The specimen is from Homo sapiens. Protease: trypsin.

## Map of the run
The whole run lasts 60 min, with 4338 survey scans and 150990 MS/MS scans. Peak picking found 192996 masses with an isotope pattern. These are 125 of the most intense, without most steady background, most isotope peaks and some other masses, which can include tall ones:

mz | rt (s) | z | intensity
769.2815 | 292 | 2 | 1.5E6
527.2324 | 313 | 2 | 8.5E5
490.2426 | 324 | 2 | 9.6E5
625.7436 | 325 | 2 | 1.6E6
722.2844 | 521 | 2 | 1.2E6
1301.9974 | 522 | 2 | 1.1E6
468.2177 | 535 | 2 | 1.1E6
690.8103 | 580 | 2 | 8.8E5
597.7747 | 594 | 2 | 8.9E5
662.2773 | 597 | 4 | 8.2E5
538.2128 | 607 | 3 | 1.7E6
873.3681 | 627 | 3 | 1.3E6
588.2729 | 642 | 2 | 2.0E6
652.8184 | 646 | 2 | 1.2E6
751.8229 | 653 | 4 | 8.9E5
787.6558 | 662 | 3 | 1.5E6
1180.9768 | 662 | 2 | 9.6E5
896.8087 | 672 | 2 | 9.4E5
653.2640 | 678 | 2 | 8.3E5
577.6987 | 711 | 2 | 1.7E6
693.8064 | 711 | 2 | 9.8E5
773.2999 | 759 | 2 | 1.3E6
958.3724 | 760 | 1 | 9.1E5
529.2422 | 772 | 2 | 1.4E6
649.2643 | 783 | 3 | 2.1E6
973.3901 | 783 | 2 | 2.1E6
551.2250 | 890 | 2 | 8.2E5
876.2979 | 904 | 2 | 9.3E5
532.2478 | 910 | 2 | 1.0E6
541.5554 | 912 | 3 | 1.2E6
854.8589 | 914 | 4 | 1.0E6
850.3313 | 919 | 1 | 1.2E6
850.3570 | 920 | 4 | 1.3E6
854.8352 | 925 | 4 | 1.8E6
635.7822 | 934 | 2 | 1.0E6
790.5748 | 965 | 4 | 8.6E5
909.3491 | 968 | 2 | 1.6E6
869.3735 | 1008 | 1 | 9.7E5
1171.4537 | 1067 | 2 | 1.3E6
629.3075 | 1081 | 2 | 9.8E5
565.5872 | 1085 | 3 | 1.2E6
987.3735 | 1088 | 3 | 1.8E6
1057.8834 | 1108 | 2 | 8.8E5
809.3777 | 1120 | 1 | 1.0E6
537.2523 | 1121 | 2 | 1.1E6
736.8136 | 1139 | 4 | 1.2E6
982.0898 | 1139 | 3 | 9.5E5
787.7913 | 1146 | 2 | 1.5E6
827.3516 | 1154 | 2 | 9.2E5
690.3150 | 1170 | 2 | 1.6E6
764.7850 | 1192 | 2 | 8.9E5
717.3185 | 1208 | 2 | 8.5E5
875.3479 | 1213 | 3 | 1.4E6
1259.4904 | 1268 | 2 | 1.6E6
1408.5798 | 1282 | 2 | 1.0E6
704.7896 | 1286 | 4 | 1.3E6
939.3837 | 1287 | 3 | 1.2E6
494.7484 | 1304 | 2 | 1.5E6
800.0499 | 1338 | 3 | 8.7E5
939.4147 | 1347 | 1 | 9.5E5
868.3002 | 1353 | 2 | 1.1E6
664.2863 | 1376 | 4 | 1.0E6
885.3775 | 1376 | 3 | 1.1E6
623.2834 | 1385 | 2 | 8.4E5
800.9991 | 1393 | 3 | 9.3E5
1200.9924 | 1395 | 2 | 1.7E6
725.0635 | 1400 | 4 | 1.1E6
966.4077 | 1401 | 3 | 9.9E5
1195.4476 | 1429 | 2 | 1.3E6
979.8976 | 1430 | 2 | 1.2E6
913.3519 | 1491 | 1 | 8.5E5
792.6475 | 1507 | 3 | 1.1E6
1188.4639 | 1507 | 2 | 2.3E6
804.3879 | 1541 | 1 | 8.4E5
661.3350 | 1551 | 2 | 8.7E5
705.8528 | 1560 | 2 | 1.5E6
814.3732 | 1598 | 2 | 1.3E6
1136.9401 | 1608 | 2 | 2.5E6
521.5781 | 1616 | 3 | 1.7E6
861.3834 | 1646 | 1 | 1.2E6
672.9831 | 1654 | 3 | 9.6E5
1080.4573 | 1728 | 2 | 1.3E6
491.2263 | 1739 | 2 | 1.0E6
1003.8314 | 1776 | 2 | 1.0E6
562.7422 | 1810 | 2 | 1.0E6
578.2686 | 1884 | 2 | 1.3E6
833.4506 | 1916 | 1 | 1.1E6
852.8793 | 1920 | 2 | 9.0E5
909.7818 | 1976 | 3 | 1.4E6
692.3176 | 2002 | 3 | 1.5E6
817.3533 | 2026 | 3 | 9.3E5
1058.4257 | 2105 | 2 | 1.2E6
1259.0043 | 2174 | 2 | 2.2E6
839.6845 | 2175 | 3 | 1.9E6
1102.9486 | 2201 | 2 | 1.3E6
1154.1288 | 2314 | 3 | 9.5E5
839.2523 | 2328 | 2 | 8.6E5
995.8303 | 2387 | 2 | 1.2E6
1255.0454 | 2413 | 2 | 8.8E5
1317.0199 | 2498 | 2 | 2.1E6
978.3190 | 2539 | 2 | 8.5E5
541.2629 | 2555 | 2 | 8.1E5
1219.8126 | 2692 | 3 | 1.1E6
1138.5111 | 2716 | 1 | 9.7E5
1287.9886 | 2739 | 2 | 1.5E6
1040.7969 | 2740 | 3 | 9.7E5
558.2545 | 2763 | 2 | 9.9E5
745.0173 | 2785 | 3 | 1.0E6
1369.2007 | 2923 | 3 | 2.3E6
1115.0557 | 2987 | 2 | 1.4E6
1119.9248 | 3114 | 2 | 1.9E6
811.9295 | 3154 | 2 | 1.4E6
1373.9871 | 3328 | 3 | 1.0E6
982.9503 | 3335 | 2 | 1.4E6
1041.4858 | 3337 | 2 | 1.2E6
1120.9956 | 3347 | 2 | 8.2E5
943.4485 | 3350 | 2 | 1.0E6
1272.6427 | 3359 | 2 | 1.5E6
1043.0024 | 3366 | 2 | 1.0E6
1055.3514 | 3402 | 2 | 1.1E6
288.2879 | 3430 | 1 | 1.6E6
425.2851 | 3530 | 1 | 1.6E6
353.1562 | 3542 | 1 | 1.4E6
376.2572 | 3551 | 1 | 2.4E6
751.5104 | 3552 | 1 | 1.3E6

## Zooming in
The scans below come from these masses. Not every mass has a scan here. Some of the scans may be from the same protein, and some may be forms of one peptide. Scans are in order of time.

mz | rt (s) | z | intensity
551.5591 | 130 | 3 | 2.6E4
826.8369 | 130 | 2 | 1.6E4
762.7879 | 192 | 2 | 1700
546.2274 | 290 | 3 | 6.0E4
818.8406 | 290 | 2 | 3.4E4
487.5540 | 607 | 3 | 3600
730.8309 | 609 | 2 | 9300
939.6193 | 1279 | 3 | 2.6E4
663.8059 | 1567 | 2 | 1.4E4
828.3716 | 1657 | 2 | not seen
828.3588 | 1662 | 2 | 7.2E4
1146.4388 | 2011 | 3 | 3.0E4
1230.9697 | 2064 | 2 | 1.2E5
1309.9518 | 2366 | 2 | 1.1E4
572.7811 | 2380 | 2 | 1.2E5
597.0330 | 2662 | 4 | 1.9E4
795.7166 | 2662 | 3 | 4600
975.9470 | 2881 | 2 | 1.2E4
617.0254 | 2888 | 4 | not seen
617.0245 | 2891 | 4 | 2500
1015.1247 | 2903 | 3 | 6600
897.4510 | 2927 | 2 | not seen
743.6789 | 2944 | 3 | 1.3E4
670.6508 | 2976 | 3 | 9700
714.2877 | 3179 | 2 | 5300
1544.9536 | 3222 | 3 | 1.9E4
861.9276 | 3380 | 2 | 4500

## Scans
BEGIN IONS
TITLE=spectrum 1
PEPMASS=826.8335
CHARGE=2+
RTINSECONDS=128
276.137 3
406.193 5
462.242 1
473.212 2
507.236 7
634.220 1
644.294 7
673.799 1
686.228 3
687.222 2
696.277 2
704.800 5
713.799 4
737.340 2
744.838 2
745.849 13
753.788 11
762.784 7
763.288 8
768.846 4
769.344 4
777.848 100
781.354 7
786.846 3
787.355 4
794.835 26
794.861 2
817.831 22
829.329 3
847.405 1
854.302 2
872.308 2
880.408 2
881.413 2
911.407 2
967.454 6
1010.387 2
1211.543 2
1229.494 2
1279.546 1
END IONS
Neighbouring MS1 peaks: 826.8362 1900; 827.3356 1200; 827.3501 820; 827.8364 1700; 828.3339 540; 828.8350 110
Possible identities:
  KM[+15.9949]S[+79.9663]QDSVHHTSGDK	firm
Interpreted peaks:
b2: 276.137
y4: 406.193
b4-H3PO4: 473.212
y5: 507.236
y6: 644.294
b5: 686.228
b12(2+): 696.277
b13-H3PO4(2+): 704.800
y13-H3PO4(2+): 713.799
b13(2+): 753.788
y13(2+): 762.784
y13(2+) 13C: 763.288
prec-H3PO4(2+): 777.848
y7: 781.354
prec-CH4SO(2+): 794.835
prec-H2O(2+): 817.831
b7-H2O: 854.302
b7: 872.308
y8: 880.408
b8-H3PO4: 911.407
y9: 967.454
b10-H2O: 1229.494
y12-H3PO4: 1279.546

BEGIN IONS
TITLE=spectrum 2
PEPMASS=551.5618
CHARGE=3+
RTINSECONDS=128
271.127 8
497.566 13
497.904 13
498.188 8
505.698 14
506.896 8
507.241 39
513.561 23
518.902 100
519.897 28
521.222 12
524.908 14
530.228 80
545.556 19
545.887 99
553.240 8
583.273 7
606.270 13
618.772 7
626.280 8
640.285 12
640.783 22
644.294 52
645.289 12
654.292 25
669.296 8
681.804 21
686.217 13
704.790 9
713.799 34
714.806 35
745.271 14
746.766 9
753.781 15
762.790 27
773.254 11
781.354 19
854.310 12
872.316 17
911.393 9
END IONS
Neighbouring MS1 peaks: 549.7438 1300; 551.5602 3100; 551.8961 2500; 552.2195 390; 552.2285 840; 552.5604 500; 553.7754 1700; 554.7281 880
The same neutral mass as scan 1, at another charge and at about the same time. Shared peaks include that scan's b5, b7, b13(2+), y5, y6, y7 and y13(2+).
Possible identities:
  KM[+15.9949]S[+79.9663]QDSVHHTSGDK	good
Interpreted peaks:
y5: 507.241
prec-H3PO4(3+): 518.902
prec-CH4SO(3+): 530.228
prec-H2O(3+): 545.556
prec-NH3(3+): 545.887
b11-H3PO4(2+): 618.772
y6-H2O: 626.280
y12-H3PO4(2+): 640.285
y6: 644.294
b5: 686.217
b13-H3PO4(2+): 704.790
y13-H3PO4(2+): 713.799
b13-NH3(2+): 745.271
b13(2+): 753.781
y13(2+): 762.790
b6: 773.254
y7: 781.354
b7-H2O: 854.310
b7: 872.316
b8-H3PO4: 911.393

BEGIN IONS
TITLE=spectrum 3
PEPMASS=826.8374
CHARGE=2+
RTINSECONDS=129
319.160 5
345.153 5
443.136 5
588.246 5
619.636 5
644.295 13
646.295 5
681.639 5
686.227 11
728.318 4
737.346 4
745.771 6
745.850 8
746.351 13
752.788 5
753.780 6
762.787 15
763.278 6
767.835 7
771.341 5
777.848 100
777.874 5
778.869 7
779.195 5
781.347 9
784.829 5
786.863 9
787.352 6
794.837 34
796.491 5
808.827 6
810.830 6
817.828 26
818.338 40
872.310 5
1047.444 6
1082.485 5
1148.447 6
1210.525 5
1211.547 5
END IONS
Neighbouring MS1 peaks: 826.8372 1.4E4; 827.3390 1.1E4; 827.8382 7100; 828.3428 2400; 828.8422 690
Same neutral mass as scan 2, at another charge and at about the same time. The peaks in common include that scan's b5, b7, b13(2+), y6, y7 and y13(2+).
Possible identities:
  KM[+15.9949]S[+79.9663]QDSVHHTSGDK	firm
Interpreted peaks:
y3: 319.160
b3-H3PO4: 345.153
b3: 443.136
b5-H3PO4: 588.246
y6: 644.295
b5: 686.227
b13(2+): 753.780
y13(2+): 762.787
prec-H3PO4(2+): 777.848
y7: 781.347
prec-CH4SO(2+): 794.837
prec-H2O(2+): 817.828
prec-NH3(2+): 818.338
b7: 872.310
y10: 1082.485
y11: 1210.525

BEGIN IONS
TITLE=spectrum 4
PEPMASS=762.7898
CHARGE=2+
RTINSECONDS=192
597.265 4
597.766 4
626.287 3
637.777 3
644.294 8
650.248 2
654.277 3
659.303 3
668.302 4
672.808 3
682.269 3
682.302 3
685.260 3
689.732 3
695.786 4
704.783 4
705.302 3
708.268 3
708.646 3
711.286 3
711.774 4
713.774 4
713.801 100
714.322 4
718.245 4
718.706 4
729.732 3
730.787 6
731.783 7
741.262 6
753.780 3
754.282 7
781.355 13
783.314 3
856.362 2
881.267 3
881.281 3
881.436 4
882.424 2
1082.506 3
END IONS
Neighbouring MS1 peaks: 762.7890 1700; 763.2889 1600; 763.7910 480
Possible identities:
  M[+15.9949]S[+79.9663]QDSVHHTSGDK	tentative
  M[+15.9949]SQDS[+79.9663]VHHTSGDK	tentative
The fragments leave the site open.
Interpreted peaks (first sequence):
y11-NH3(2+): 597.265
y11-NH3(2+) 13C: 597.766
y6-H2O: 626.287
y6: 644.294
b12(2+): 689.732
prec-H3PO4(2+): 713.801
prec-CH4SO(2+): 730.787
prec-H2O(2+): 753.780
prec-NH3(2+): 754.282
y7: 781.355
b7-H3PO4: 783.314
b7: 881.281

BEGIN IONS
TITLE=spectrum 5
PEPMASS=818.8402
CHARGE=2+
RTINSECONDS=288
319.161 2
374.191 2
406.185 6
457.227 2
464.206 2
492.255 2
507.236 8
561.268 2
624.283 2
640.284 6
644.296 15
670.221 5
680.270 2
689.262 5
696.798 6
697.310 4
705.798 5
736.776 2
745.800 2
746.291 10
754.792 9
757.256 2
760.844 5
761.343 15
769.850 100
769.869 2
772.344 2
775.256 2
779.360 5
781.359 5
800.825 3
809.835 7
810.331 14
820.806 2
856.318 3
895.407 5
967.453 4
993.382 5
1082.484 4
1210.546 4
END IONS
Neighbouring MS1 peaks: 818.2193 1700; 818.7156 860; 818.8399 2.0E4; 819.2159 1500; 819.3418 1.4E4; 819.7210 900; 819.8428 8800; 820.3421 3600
Against scan 1, this peptide measures about 15.99 Da lighter. The peaks in common include that scan's y5, y6, y7 and y9. Moved by the same mass, divided by the ion's charge: that scan's b7 to 856.318, b13(2+) to 745.800, y13(2+) to 754.792.
Possible identities:
  KMS[+79.9663]QDSVHHTSGDK	firm
Interpreted peaks:
y3: 319.161
VHH internal: 374.191
b4-H3PO4: 457.227
y5: 507.236
y12-H3PO4(2+): 640.284
y6: 644.296
b5: 670.221
y12-H2O(2+): 680.270
y12(2+): 689.262
b13-H3PO4(2+): 696.798
y13-H3PO4(2+): 705.798
b13-H2O(2+): 736.776
b13(2+): 745.800
y13-NH3(2+): 746.291
y13(2+): 754.792
b6: 757.256
prec-H3PO4(2+): 769.850
y7: 781.359
prec-H2O(2+): 809.835
prec-NH3(2+): 810.331
b7: 856.318
b8-H3PO4: 895.407
y9: 967.453
b8: 993.382
y10: 1082.484
y11: 1210.546

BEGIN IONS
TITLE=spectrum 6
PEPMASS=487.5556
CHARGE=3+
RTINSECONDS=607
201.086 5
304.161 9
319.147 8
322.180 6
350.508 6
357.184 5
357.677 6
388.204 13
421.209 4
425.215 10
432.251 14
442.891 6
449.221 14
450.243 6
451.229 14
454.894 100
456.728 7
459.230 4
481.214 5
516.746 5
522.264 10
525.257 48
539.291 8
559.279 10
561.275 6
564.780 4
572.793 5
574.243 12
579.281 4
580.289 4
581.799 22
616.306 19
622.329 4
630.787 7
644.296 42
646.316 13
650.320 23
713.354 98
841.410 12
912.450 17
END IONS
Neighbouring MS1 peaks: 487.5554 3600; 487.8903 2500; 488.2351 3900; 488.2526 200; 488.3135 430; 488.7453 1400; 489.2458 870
Possible identities:
  AEIHAQPS[+79.9663]DKER	firm
Interpreted peaks:
b2: 201.086
y2: 304.161
y6-H3PO4(2+): 357.184
y7-H3PO4(2+): 421.209
y3: 432.251
IHAQ internal: 450.243
b4: 451.229
prec-H3PO4(3+): 454.894
y8-H3PO4(2+): 456.728
b5: 522.264
y9-H3PO4(2+): 525.257
y9(2+): 574.243
y10-H3PO4(2+): 581.799
y5-H3PO4: 616.306
a6: 622.329
y10(2+): 630.787
y11-H3PO4(2+): 646.316
b6: 650.320
y6-H3PO4: 713.354
y7-H3PO4: 841.410
y8-H3PO4: 912.450

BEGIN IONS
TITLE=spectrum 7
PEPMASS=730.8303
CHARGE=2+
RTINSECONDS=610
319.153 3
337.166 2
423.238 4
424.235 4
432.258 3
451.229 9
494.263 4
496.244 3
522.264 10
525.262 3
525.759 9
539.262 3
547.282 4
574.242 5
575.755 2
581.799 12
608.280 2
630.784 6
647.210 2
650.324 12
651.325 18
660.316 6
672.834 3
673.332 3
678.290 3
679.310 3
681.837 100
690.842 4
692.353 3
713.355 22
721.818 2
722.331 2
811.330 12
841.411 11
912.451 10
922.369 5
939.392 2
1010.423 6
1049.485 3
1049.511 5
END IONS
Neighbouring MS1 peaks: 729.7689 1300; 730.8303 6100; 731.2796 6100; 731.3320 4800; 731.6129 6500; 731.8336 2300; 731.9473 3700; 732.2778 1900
The same neutral mass as scan 6, at another charge and at about the same time. The peaks in common include scan 6's b4, b5, b6, y3, y9(2+) and y10(2+).
Possible identities:
  AEIHAQPS[+79.9663]DKER	firm
Interpreted peaks:
y3: 432.258
b4: 451.229
b5: 522.264
y9-H3PO4(2+): 525.262
y4: 547.282
y9(2+): 574.242
y10-H3PO4(2+): 581.799
y10(2+): 630.784
b6: 650.324
prec-H3PO4(2+): 681.837
y6-H3PO4: 713.355
prec-H2O(2+): 721.818
y6: 811.330
y7-H3PO4: 841.411
y8-H3PO4: 912.451
y7-NH3: 922.369
y7: 939.392
y8: 1010.423
y9-H3PO4: 1049.511

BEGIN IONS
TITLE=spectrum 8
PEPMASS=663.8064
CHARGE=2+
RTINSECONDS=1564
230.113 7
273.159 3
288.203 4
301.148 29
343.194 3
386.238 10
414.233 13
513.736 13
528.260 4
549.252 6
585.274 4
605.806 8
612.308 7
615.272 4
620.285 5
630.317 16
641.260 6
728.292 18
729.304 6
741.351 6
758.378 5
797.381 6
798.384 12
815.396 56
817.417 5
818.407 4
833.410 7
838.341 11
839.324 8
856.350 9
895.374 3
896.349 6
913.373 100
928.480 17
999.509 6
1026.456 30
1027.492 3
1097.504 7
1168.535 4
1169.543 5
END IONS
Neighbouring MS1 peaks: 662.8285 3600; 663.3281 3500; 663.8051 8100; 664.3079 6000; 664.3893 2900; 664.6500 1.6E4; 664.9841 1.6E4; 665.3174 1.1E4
Possible identities:
  SAAAIGQSS[+79.9663]GELR	good
Interpreted peaks:
b3: 230.113
y2: 288.203
b4: 301.148
a5: 386.238
b5: 414.233
y9(2+): 513.736
y10(2+): 549.252
y12(2+): 620.285
y6-H3PO4: 630.317
y5: 641.260
y6: 728.292
y7-H3PO4: 758.378
y8-H3PO4: 815.396
y7-H2O: 838.341
y7-NH3: 839.324
y7: 856.350
y8-H2O: 895.374
y8-NH3: 896.349
y8: 913.373
y9-H3PO4: 928.480
y10-H3PO4: 999.509
y9: 1026.456
y10: 1097.504
y11: 1168.535
y11 13C: 1169.543

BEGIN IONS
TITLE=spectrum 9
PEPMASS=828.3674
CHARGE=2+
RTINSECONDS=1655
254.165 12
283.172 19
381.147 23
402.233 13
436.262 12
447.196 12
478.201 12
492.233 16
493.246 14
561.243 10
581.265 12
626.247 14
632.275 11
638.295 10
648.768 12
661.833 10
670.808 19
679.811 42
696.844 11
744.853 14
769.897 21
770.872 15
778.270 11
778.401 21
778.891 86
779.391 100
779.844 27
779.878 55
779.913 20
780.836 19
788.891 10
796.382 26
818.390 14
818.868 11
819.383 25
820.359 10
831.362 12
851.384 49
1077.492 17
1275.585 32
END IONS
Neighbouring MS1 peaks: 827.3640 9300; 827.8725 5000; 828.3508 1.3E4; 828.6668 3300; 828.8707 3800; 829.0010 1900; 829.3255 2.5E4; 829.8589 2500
Possible identities:
  AKT[+79.9663]PTPEPFDSETR	good
Interpreted peaks:
b3-H3PO4: 283.172
b3: 381.147
b4: 478.201
y4: 492.233
b5-H2O: 561.243
y10-NH3(2+): 581.265
y11(2+): 638.295
y12-H3PO4(2+): 679.811
prec-H3PO4(2+): 779.391
y7: 851.384
y9: 1077.492
y11: 1275.585

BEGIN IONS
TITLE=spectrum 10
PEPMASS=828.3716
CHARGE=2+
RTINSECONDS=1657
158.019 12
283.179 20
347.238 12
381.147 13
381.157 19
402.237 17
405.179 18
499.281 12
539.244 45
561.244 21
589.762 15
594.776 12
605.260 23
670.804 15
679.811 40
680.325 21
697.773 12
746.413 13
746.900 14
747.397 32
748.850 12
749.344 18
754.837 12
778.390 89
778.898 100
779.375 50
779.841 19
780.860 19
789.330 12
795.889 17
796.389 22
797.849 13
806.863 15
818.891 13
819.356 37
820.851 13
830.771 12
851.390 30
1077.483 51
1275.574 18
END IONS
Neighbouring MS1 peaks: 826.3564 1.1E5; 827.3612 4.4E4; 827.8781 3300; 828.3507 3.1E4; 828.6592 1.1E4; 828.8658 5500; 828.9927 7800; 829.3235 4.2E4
Same precursor as scan 9 and at about the same time. Shared peaks include that scan's b3, y7, y9 and y11.
Possible identities:
  AKT[+79.9663]PTPEPFDSETR	good
Interpreted peaks:
b3-H3PO4: 283.179
b3: 381.157
y9(2+): 539.244
b5-H2O: 561.244
y10(2+): 589.762
y12-H3PO4(2+): 679.811
prec-H3PO4(2+): 779.375
prec-H2O(2+): 819.356
y7: 851.390
y9: 1077.483
y11: 1275.574

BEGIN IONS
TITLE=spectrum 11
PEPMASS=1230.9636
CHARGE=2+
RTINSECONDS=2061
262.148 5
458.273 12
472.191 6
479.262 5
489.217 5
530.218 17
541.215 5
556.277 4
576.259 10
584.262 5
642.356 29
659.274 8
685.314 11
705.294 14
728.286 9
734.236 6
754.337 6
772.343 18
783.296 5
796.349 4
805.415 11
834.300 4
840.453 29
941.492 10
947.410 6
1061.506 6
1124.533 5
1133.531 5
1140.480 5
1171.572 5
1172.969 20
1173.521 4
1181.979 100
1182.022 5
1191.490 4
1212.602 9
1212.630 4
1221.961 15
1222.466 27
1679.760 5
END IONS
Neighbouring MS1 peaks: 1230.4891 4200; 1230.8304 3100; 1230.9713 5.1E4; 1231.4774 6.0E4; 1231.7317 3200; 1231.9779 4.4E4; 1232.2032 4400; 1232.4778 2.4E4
Possible identities:
  EREDESEDES[+79.9663]DILEESPC[+57.0215]GR	tentative
  EREDES[+79.9663]EDESDILEESPC[+57.0215]GR	tentative
The fragments leave the site open.
Interpreted peaks (first sequence):
y4-NH3: 472.191
y4: 489.217
b4: 530.218
y5: 576.259
b5: 659.274
y6: 705.294
b6-H2O: 728.286
y8: 947.410
prec-H3PO4(2+): 1181.979
prec-H2O(2+): 1221.961
prec-NH3(2+): 1222.466

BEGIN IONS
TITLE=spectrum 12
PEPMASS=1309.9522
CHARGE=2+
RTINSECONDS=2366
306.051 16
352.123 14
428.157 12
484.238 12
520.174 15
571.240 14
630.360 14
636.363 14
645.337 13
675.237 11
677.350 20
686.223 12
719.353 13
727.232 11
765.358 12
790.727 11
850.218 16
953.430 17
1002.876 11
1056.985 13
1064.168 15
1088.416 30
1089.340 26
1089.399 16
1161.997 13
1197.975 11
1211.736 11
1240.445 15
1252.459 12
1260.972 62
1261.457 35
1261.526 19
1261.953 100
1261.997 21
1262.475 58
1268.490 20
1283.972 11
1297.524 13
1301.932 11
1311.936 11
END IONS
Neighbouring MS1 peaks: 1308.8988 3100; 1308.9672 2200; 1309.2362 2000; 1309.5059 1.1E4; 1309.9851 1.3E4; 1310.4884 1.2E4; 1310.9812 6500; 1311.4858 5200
Possible identities: no reliable match

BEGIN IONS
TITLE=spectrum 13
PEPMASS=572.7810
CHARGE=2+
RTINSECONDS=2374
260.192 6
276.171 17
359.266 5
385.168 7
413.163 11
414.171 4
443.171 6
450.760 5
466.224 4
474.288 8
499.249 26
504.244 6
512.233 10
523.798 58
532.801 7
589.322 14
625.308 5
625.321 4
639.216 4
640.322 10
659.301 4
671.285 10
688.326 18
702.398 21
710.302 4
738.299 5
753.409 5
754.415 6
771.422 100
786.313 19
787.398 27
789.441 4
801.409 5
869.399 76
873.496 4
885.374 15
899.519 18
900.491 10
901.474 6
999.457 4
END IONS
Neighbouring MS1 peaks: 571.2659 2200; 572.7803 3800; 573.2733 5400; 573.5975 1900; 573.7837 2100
Possible identities:
  FKS[+79.9663]LDDVIK	firm
Interpreted peaks:
y2: 260.192
b2: 276.171
y3: 359.266
b3: 443.171
y4: 474.288
y8(2+): 499.249
prec-H3PO4(2+): 523.798
y5: 589.322
b5: 671.285
b6-H3PO4: 688.326
y6: 702.398
y7-H3PO4: 771.422
b6: 786.313
b7-H3PO4: 787.398
y7: 869.399
b7: 885.374
y8-H3PO4: 899.519
b8-H3PO4: 900.491

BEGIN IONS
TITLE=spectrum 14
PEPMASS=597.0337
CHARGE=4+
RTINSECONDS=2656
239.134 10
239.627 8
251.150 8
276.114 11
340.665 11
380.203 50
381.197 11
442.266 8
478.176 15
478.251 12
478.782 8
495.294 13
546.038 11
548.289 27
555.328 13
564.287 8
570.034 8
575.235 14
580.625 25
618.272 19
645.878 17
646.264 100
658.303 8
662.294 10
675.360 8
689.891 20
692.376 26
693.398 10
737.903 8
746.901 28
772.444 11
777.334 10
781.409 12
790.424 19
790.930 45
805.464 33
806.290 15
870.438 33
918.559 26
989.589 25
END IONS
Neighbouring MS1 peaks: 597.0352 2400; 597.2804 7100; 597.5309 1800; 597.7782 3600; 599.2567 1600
Possible identities:
  RGPS[+79.9663]PAC[+57.0215]SDSSTLALIHSALHK	firm
Interpreted peaks:
b5-H3PO4(2+): 239.134
IH internal: 251.150
b4-H3PO4: 380.203
b4: 478.176
y9(2+): 495.294
b6-H3PO4: 548.289
y5: 555.328
b5: 575.235
y16(3+): 580.625
a6: 618.272
y12(2+): 645.878
b6: 646.264
y6-NH3: 675.360
y6: 692.376
y14-H2O(2+): 737.903
y14(2+): 746.901
y15-H2O(2+): 781.409
y15(2+): 790.424
y7: 805.464
b7: 806.290
y16(2+): 870.438
y8: 918.559
y9: 989.589

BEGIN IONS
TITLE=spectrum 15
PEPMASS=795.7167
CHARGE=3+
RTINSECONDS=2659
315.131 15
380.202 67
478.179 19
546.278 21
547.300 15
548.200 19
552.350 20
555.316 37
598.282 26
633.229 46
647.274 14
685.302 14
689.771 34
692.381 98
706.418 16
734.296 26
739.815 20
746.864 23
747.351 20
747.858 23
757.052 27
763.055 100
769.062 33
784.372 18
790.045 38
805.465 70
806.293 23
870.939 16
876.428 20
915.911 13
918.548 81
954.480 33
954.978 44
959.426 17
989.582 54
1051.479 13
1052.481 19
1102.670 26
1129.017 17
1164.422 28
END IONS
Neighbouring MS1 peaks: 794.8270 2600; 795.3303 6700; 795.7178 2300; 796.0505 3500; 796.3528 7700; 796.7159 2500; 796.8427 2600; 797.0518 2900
Same neutral mass as scan 14, at another charge and at about the same time. Recurring here: that scan's b4, b7, y5, y6, y7, y8 and y9.
Possible identities:
  RGPS[+79.9663]PAC[+57.0215]SDSSTLALIHSALHK	firm
Interpreted peaks:
b4-H3PO4: 380.202
b4: 478.179
b10(2+): 548.200
y5: 555.316
b12-H2O(2+): 633.229
b14-H3PO4(2+): 685.302
b13-H2O(2+): 689.771
y6: 692.381
b14(2+): 734.296
prec-H3PO4(3+): 763.055
prec-NH3(3+): 790.045
y7: 805.465
b7: 806.293
b17(2+): 915.911
y8: 918.548
y18(2+): 954.480
y18(2+) 13C: 954.978
b18(2+): 959.426
y9: 989.582
b20(2+): 1051.479
y10: 1102.670

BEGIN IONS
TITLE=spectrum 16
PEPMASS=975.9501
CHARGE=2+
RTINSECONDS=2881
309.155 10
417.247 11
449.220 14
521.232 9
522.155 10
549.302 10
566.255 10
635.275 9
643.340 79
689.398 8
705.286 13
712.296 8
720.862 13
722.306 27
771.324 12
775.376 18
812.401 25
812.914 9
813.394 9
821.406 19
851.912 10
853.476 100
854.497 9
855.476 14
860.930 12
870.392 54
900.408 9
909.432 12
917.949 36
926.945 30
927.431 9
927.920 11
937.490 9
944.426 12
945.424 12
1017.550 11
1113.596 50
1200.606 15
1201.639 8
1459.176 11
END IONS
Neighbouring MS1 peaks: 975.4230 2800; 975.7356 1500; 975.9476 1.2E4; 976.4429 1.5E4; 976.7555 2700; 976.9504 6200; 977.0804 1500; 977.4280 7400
Possible identities:
  PNPSSTS[+79.9663]SPYPLPEEIR	speculative
  PNPSS[+79.9663]TSSPYPLPEEIR	speculative
  PNPSSTSS[+79.9663]PYPLPEEIR	speculative
  PNPS[+79.9663]STSSPYPLPEEIR	speculative
The fragments leave the site open.
Interpreted peaks (first sequence):
b3: 309.155
y3: 417.247
b6-H2O: 566.255
y5: 643.340
y15-H3PO4(2+): 821.406
y7: 853.476
y15(2+): 870.392
prec-H3PO4(2+): 926.945
y16(2+): 927.431
y9: 1113.596
y10: 1200.606

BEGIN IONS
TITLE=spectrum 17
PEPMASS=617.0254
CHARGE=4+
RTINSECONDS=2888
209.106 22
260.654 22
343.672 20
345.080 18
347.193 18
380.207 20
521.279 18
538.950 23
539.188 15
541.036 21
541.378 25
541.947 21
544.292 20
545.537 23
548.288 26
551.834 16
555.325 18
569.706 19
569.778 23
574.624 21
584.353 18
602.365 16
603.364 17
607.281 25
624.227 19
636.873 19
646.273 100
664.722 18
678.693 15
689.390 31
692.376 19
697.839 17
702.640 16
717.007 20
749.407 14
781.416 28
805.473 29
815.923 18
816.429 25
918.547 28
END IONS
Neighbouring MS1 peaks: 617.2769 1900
Relative to scan 15, this peptide measures about 79.94 Da heavier. Recurring here: scan 15's y5, y6, y7 and y8.
Possible identities:
  RGPS[+79.9663]PAC[+57.0215]S[+79.9663]DSSTLALIHSALHK	tentative
  RGPS[+79.9663]PAC[+57.0215]SDSS[+79.9663]TLALIHSALHK	speculative
  RGPS[+79.9663]PAC[+57.0215]SDS[+79.9663]STLALIHSALHK	speculative
  RGPS[+79.9663]PAC[+57.0215]SDSST[+79.9663]LALIHSALHK	speculative
The fragments leave the site open.
Interpreted peaks (first sequence):
b4-H3PO4: 380.207
b10-H3PO4(2+): 539.188
b6-H3PO4: 548.288
y10(2+): 551.834
y5: 555.325
y11(2+): 602.365
y16(3+): 607.281
y12-H2O(2+): 636.873
b6: 646.273
y13(2+): 689.390
y6: 692.376
y15-H3PO4(2+): 781.416
y7: 805.473
y8: 918.547

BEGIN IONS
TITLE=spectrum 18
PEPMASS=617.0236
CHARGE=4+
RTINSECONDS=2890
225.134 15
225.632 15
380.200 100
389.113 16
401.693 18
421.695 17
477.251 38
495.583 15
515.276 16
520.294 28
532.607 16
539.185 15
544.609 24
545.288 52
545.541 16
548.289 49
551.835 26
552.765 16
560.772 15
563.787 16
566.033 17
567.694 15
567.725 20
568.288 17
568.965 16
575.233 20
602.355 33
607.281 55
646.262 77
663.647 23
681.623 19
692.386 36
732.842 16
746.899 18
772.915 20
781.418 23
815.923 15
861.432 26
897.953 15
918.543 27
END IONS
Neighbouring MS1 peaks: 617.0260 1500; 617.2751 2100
Possible identities:
  RGPS[+79.9663]PAC[+57.0215]S[+79.9663]DSSTLALIHSALHK	tentative
  RGPS[+79.9663]PAC[+57.0215]SDS[+79.9663]STLALIHSALHK	speculative
  RGPS[+79.9663]PAC[+57.0215]SDSS[+79.9663]TLALIHSALHK	speculative
The fragments leave the site open.
Interpreted peaks (first sequence):
b4-H3PO4: 380.200
b5-H3PO4: 477.251
b10-H3PO4(2+): 539.185
b6-H3PO4: 548.289
y10(2+): 551.835
b5: 575.233
y11(2+): 602.355
y16(3+): 607.281
b6: 646.262
y6: 692.386
y14(2+): 746.899
y15-H3PO4(2+): 781.418
y16-H3PO4(2+): 861.432
y8: 918.543

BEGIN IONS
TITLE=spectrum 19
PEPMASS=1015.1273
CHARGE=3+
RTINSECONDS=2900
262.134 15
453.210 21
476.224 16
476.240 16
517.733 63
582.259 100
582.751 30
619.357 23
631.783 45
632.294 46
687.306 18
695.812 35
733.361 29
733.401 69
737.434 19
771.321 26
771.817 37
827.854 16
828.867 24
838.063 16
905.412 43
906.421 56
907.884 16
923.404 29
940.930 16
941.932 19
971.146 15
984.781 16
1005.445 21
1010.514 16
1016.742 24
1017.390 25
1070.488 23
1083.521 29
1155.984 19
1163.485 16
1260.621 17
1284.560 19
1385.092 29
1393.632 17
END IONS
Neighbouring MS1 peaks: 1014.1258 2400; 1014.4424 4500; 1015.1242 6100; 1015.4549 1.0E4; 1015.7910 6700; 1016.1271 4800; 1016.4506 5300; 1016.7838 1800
Possible identities:
  KFPVFNPATEEELC[+47.9847]QVEEGDKEDVDK	tentative
Interpreted peaks:
y2: 262.134
y8(2+): 453.210
y4: 476.240
y9(2+): 517.733
y10(2+): 582.259
b5: 619.357
y11(2+): 631.783
y12-NH3(2+): 687.306
y12(2+): 695.812
y6: 733.361
b6: 733.401
y13(2+): 771.321
y13(2+) 13C: 771.817
y14(2+): 827.854
y8: 905.412
y24(3+): 923.404
b16(2+): 940.930
b17(2+): 1005.445
b20(2+): 1155.984
y10: 1163.485
b11: 1260.621
b22(2+): 1284.560

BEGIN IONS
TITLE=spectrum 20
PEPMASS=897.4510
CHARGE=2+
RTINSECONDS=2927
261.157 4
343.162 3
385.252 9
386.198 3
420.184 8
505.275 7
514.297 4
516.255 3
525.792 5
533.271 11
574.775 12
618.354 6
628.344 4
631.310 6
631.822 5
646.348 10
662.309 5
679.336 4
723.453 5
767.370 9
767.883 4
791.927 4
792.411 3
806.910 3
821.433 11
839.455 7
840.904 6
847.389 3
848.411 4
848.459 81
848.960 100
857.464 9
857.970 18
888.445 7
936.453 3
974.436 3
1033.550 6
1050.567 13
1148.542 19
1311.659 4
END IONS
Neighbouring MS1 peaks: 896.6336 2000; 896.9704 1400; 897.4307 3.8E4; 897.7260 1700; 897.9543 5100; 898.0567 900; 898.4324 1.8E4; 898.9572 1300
Possible identities:
  IFSNALPDDLRS[+79.9663]PIR	firm
Interpreted peaks:
b2: 261.157
y3: 385.252
SNAL internal: 386.198
FSNA internal: 420.184
a5: 505.275
y9-H3PO4(2+): 525.792
b5: 533.271
y9(2+): 574.775
a6: 618.354
b6-H2O: 628.344
y10(2+): 631.310
b6: 646.348
y6-H3PO4: 723.453
y13(2+): 767.370
y14-H3PO4(2+): 791.927
y6: 821.433
y14(2+): 840.904
prec-H3PO4(2+): 848.459
prec-H3PO4(2+) 13C: 848.960
prec-H2O(2+): 888.445
y7: 936.453
y9-H3PO4: 1050.567
y9: 1148.542
b12-H3PO4: 1311.659

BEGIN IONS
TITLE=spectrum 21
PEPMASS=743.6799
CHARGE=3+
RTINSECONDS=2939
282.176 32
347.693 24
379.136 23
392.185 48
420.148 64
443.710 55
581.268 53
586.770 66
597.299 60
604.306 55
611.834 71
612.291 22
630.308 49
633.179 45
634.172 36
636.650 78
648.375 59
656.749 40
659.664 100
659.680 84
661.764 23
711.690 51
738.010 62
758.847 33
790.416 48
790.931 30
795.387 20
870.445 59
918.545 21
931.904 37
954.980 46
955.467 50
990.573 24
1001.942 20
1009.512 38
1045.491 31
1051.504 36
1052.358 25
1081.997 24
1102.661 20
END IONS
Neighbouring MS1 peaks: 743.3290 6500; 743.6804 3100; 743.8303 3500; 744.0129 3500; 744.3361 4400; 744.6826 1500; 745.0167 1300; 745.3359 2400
Compared with scan 14, the neutral mass is about 156.09 Da lighter. The peaks in common include that scan's y8, y15(2+) and y16(2+).
Possible identities:
  GPS[+79.9663]PAC[+57.0215]SDSSTLALIHSALHK	tentative
Interpreted peaks:
prec-NH3(3+): 738.010
y15(2+): 790.416
y16(2+): 870.445
y8: 918.545
y10: 1102.661

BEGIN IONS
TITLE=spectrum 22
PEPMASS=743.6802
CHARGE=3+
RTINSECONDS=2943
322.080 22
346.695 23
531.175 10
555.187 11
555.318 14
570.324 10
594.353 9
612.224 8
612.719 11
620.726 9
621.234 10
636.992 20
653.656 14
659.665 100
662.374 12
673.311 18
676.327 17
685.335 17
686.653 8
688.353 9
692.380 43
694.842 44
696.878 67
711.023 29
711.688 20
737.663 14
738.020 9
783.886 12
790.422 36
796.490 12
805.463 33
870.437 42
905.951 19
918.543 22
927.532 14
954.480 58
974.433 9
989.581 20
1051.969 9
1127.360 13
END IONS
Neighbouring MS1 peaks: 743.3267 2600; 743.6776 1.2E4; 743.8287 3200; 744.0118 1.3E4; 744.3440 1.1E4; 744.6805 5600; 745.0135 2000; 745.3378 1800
Against scan 14, this peptide measures about 156.09 Da lighter. Shared peaks include scan 14's y5, y6, y7, y8, y9, y15(2+) and y16(2+). Moved by the same mass: scan 14's b4 to 322.080 (b3 here).
Possible identities:
  GPS[+79.9663]PAC[+57.0215]SDSSTLALIHSALHK	firm
Interpreted peaks:
b3: 322.080
y6(2+): 346.695
y5: 555.318
y6: 692.380
prec-H3PO4(3+): 711.023
y15(2+): 790.422
y7: 805.463
y16(2+): 870.437
y17(2+): 905.951
y8: 918.543
y18(2+): 954.480
y9: 989.581
b11: 1127.360

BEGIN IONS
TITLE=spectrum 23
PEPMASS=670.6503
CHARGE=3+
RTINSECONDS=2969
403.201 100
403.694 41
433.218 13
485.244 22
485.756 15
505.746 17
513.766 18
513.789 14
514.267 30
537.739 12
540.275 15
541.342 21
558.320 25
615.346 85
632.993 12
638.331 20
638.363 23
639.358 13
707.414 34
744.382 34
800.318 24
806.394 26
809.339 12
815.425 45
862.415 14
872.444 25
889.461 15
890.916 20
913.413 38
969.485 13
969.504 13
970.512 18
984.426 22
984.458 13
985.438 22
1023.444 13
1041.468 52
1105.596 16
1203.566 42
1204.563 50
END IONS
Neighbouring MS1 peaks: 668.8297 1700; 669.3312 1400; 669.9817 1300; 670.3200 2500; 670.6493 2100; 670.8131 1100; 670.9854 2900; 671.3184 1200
Possible identities:
  KFS[+79.9663]LDELAGPGAEGPSNLK	firm
Interpreted peaks:
y11(2+): 513.766
y12-H2O(2+): 540.275
y5: 558.320
y6: 615.346
y7: 744.382
b6: 800.318
y8: 815.425
y9: 872.444
b7: 913.413
y10: 969.504
b8: 984.458
b9-H2O: 1023.444
b9: 1041.468

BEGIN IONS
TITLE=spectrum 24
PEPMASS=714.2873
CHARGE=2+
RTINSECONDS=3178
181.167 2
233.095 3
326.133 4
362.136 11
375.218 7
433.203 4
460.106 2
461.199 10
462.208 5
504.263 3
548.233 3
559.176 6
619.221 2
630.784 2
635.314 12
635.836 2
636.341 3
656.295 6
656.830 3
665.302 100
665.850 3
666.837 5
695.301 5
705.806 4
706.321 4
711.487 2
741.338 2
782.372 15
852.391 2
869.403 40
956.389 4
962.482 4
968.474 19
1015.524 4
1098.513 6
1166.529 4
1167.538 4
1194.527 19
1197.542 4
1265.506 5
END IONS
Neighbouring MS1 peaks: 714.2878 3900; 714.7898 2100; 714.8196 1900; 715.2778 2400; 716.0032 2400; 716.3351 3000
Possible identities:
  YS[+79.9663]EVSFMELDK	firm
Interpreted peaks:
b2-H3PO4: 233.095
b3-H3PO4: 362.136
y3: 375.218
b3: 460.106
b4-H3PO4: 461.199
y4: 504.263
b5-H3PO4: 548.233
b4: 559.176
y5: 635.314
prec-H3PO4(2+): 665.302
b6-H3PO4: 695.301
y6: 782.372
y7-NH3: 852.391
y7: 869.403
y8: 968.474
y10-H3PO4: 1166.529
y10-H3PO4 13C: 1167.538

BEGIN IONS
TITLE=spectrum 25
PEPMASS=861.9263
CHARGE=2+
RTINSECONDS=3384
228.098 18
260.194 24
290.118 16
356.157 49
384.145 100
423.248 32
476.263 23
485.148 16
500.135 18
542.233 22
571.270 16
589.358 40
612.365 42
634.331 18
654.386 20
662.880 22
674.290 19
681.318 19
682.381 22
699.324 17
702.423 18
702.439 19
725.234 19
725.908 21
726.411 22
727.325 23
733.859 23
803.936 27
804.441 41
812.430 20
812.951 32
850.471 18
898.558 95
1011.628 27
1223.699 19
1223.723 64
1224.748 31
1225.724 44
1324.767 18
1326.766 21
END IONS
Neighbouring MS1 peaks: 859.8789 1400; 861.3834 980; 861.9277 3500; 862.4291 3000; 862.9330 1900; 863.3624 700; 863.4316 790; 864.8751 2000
Possible identities:
  SSS[+79.9663]GTPDLPVLLTDLK	tentative
  S[+79.9663]SSGTPDLPVLLTDLK	speculative
  SS[+79.9663]SGTPDLPVLLTDLK	speculative
  SSSGT[+79.9663]PDLPVLLTDLK	speculative
The fragments leave the site open.
Interpreted peaks (first sequence):
y2: 260.194
y4: 476.263
b5: 500.135
y5: 589.358
y11(2+): 612.365
y12-NH3(2+): 654.386
y12(2+): 662.880
y6: 702.439
y14-H3PO4(2+): 725.908
y14-H3PO4(2+) 13C: 726.411
b8-H3PO4: 727.325
prec-H3PO4(2+): 812.951
y8: 898.558
y9: 1011.628
y11: 1223.723
y12: 1324.767

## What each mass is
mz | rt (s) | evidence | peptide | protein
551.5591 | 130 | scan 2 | KM[+15.9949]S[+79.9663]QDSVHHTSGDK | SKAP2
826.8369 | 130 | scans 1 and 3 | KM[+15.9949]S[+79.9663]QDSVHHTSGDK | SKAP2
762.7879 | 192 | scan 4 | M[+15.9949]S[+79.9663]QDSVHHTSGDK (site uncertain) | SKAP2
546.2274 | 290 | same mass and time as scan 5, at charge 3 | KMS[+79.9663]QDSVHHTSGDK | SKAP2
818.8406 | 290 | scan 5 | KMS[+79.9663]QDSVHHTSGDK | SKAP2
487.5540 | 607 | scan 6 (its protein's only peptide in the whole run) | AEIHAQPS[+79.9663]DKER | ITGA6 (or a close relative) (rests on one peptide)
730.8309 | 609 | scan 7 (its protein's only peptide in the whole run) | AEIHAQPS[+79.9663]DKER | ITGA6 (or a close relative) (rests on one peptide)
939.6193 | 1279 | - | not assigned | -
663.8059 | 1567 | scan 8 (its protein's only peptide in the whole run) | SAAAIGQSS[+79.9663]GELR | B4GALT1 (rests on one peptide)
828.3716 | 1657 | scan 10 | AKT[+79.9663]PTPEPFDSETR | NRBP2
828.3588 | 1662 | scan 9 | AKT[+79.9663]PTPEPFDSETR | NRBP2
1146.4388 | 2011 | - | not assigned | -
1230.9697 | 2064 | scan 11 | EREDESEDES[+79.9663]DILEESPC[+57.0215]GR (site uncertain) | NRBP2
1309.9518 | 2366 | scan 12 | not assigned | -
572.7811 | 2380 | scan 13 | FKS[+79.9663]LDDVIK | ALDH1A1
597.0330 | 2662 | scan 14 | RGPS[+79.9663]PAC[+57.0215]SDSSTLALIHSALHK | CROCC
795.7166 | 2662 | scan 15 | RGPS[+79.9663]PAC[+57.0215]SDSSTLALIHSALHK | CROCC
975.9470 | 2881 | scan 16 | PNPSSTS[+79.9663]SPYPLPEEIR (site uncertain) | SKAP2
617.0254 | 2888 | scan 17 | RGPS[+79.9663]PAC[+57.0215]S[+79.9663]DSSTLALIHSALHK (site uncertain) | CROCC
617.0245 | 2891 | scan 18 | RGPS[+79.9663]PAC[+57.0215]S[+79.9663]DSSTLALIHSALHK (site uncertain) | CROCC
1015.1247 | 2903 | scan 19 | KFPVFNPATEEELC[+47.9847]QVEEGDKEDVDK (only a guess) | ALDH1A1, if the peptide is right
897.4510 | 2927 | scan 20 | IFSNALPDDLRS[+79.9663]PIR | NRBP2
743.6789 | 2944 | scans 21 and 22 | GPS[+79.9663]PAC[+57.0215]SDSSTLALIHSALHK | CROCC
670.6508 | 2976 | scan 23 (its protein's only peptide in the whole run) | KFS[+79.9663]LDELAGPGAEGPSNLK | RNF8 (rests on one peptide)
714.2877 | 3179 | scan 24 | YS[+79.9663]EVSFMELDK | NRBP2
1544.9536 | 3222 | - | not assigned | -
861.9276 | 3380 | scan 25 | SSS[+79.9663]GTPDLPVLLTDLK (site uncertain) | ALDH1A1

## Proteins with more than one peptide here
- Scans 1, 2, 3, 4, 5 and 16: 3 peptides of Src kinase-associated phosphoprotein 2 (SKAP2, O75563). These scans cover residues 2-18 and 281-294 of its 359 residues.
- Scans 9, 10, 11, 20 and 24: 4 peptides of Nuclear receptor-binding protein 2 (NRBP2, Q9NSY0). These scans cover residues 17-36, 198-212, 360-370 and 407-420 of its 501 residues.
- Scans 13 and 25: 2 peptides of Aldehyde dehydrogenase 1A1 (ALDH1A1, P00352). These scans cover residues 2-17 and 411-419 of its 501 residues. Scan 19 may belong here too.
- Scans 14, 15, 17, 18 and 22: 2 peptides of Rootletin (CROCC, Q5TZA2). These scans cover residues 509-530 of its 2017 residues. Scan 21 may belong here too.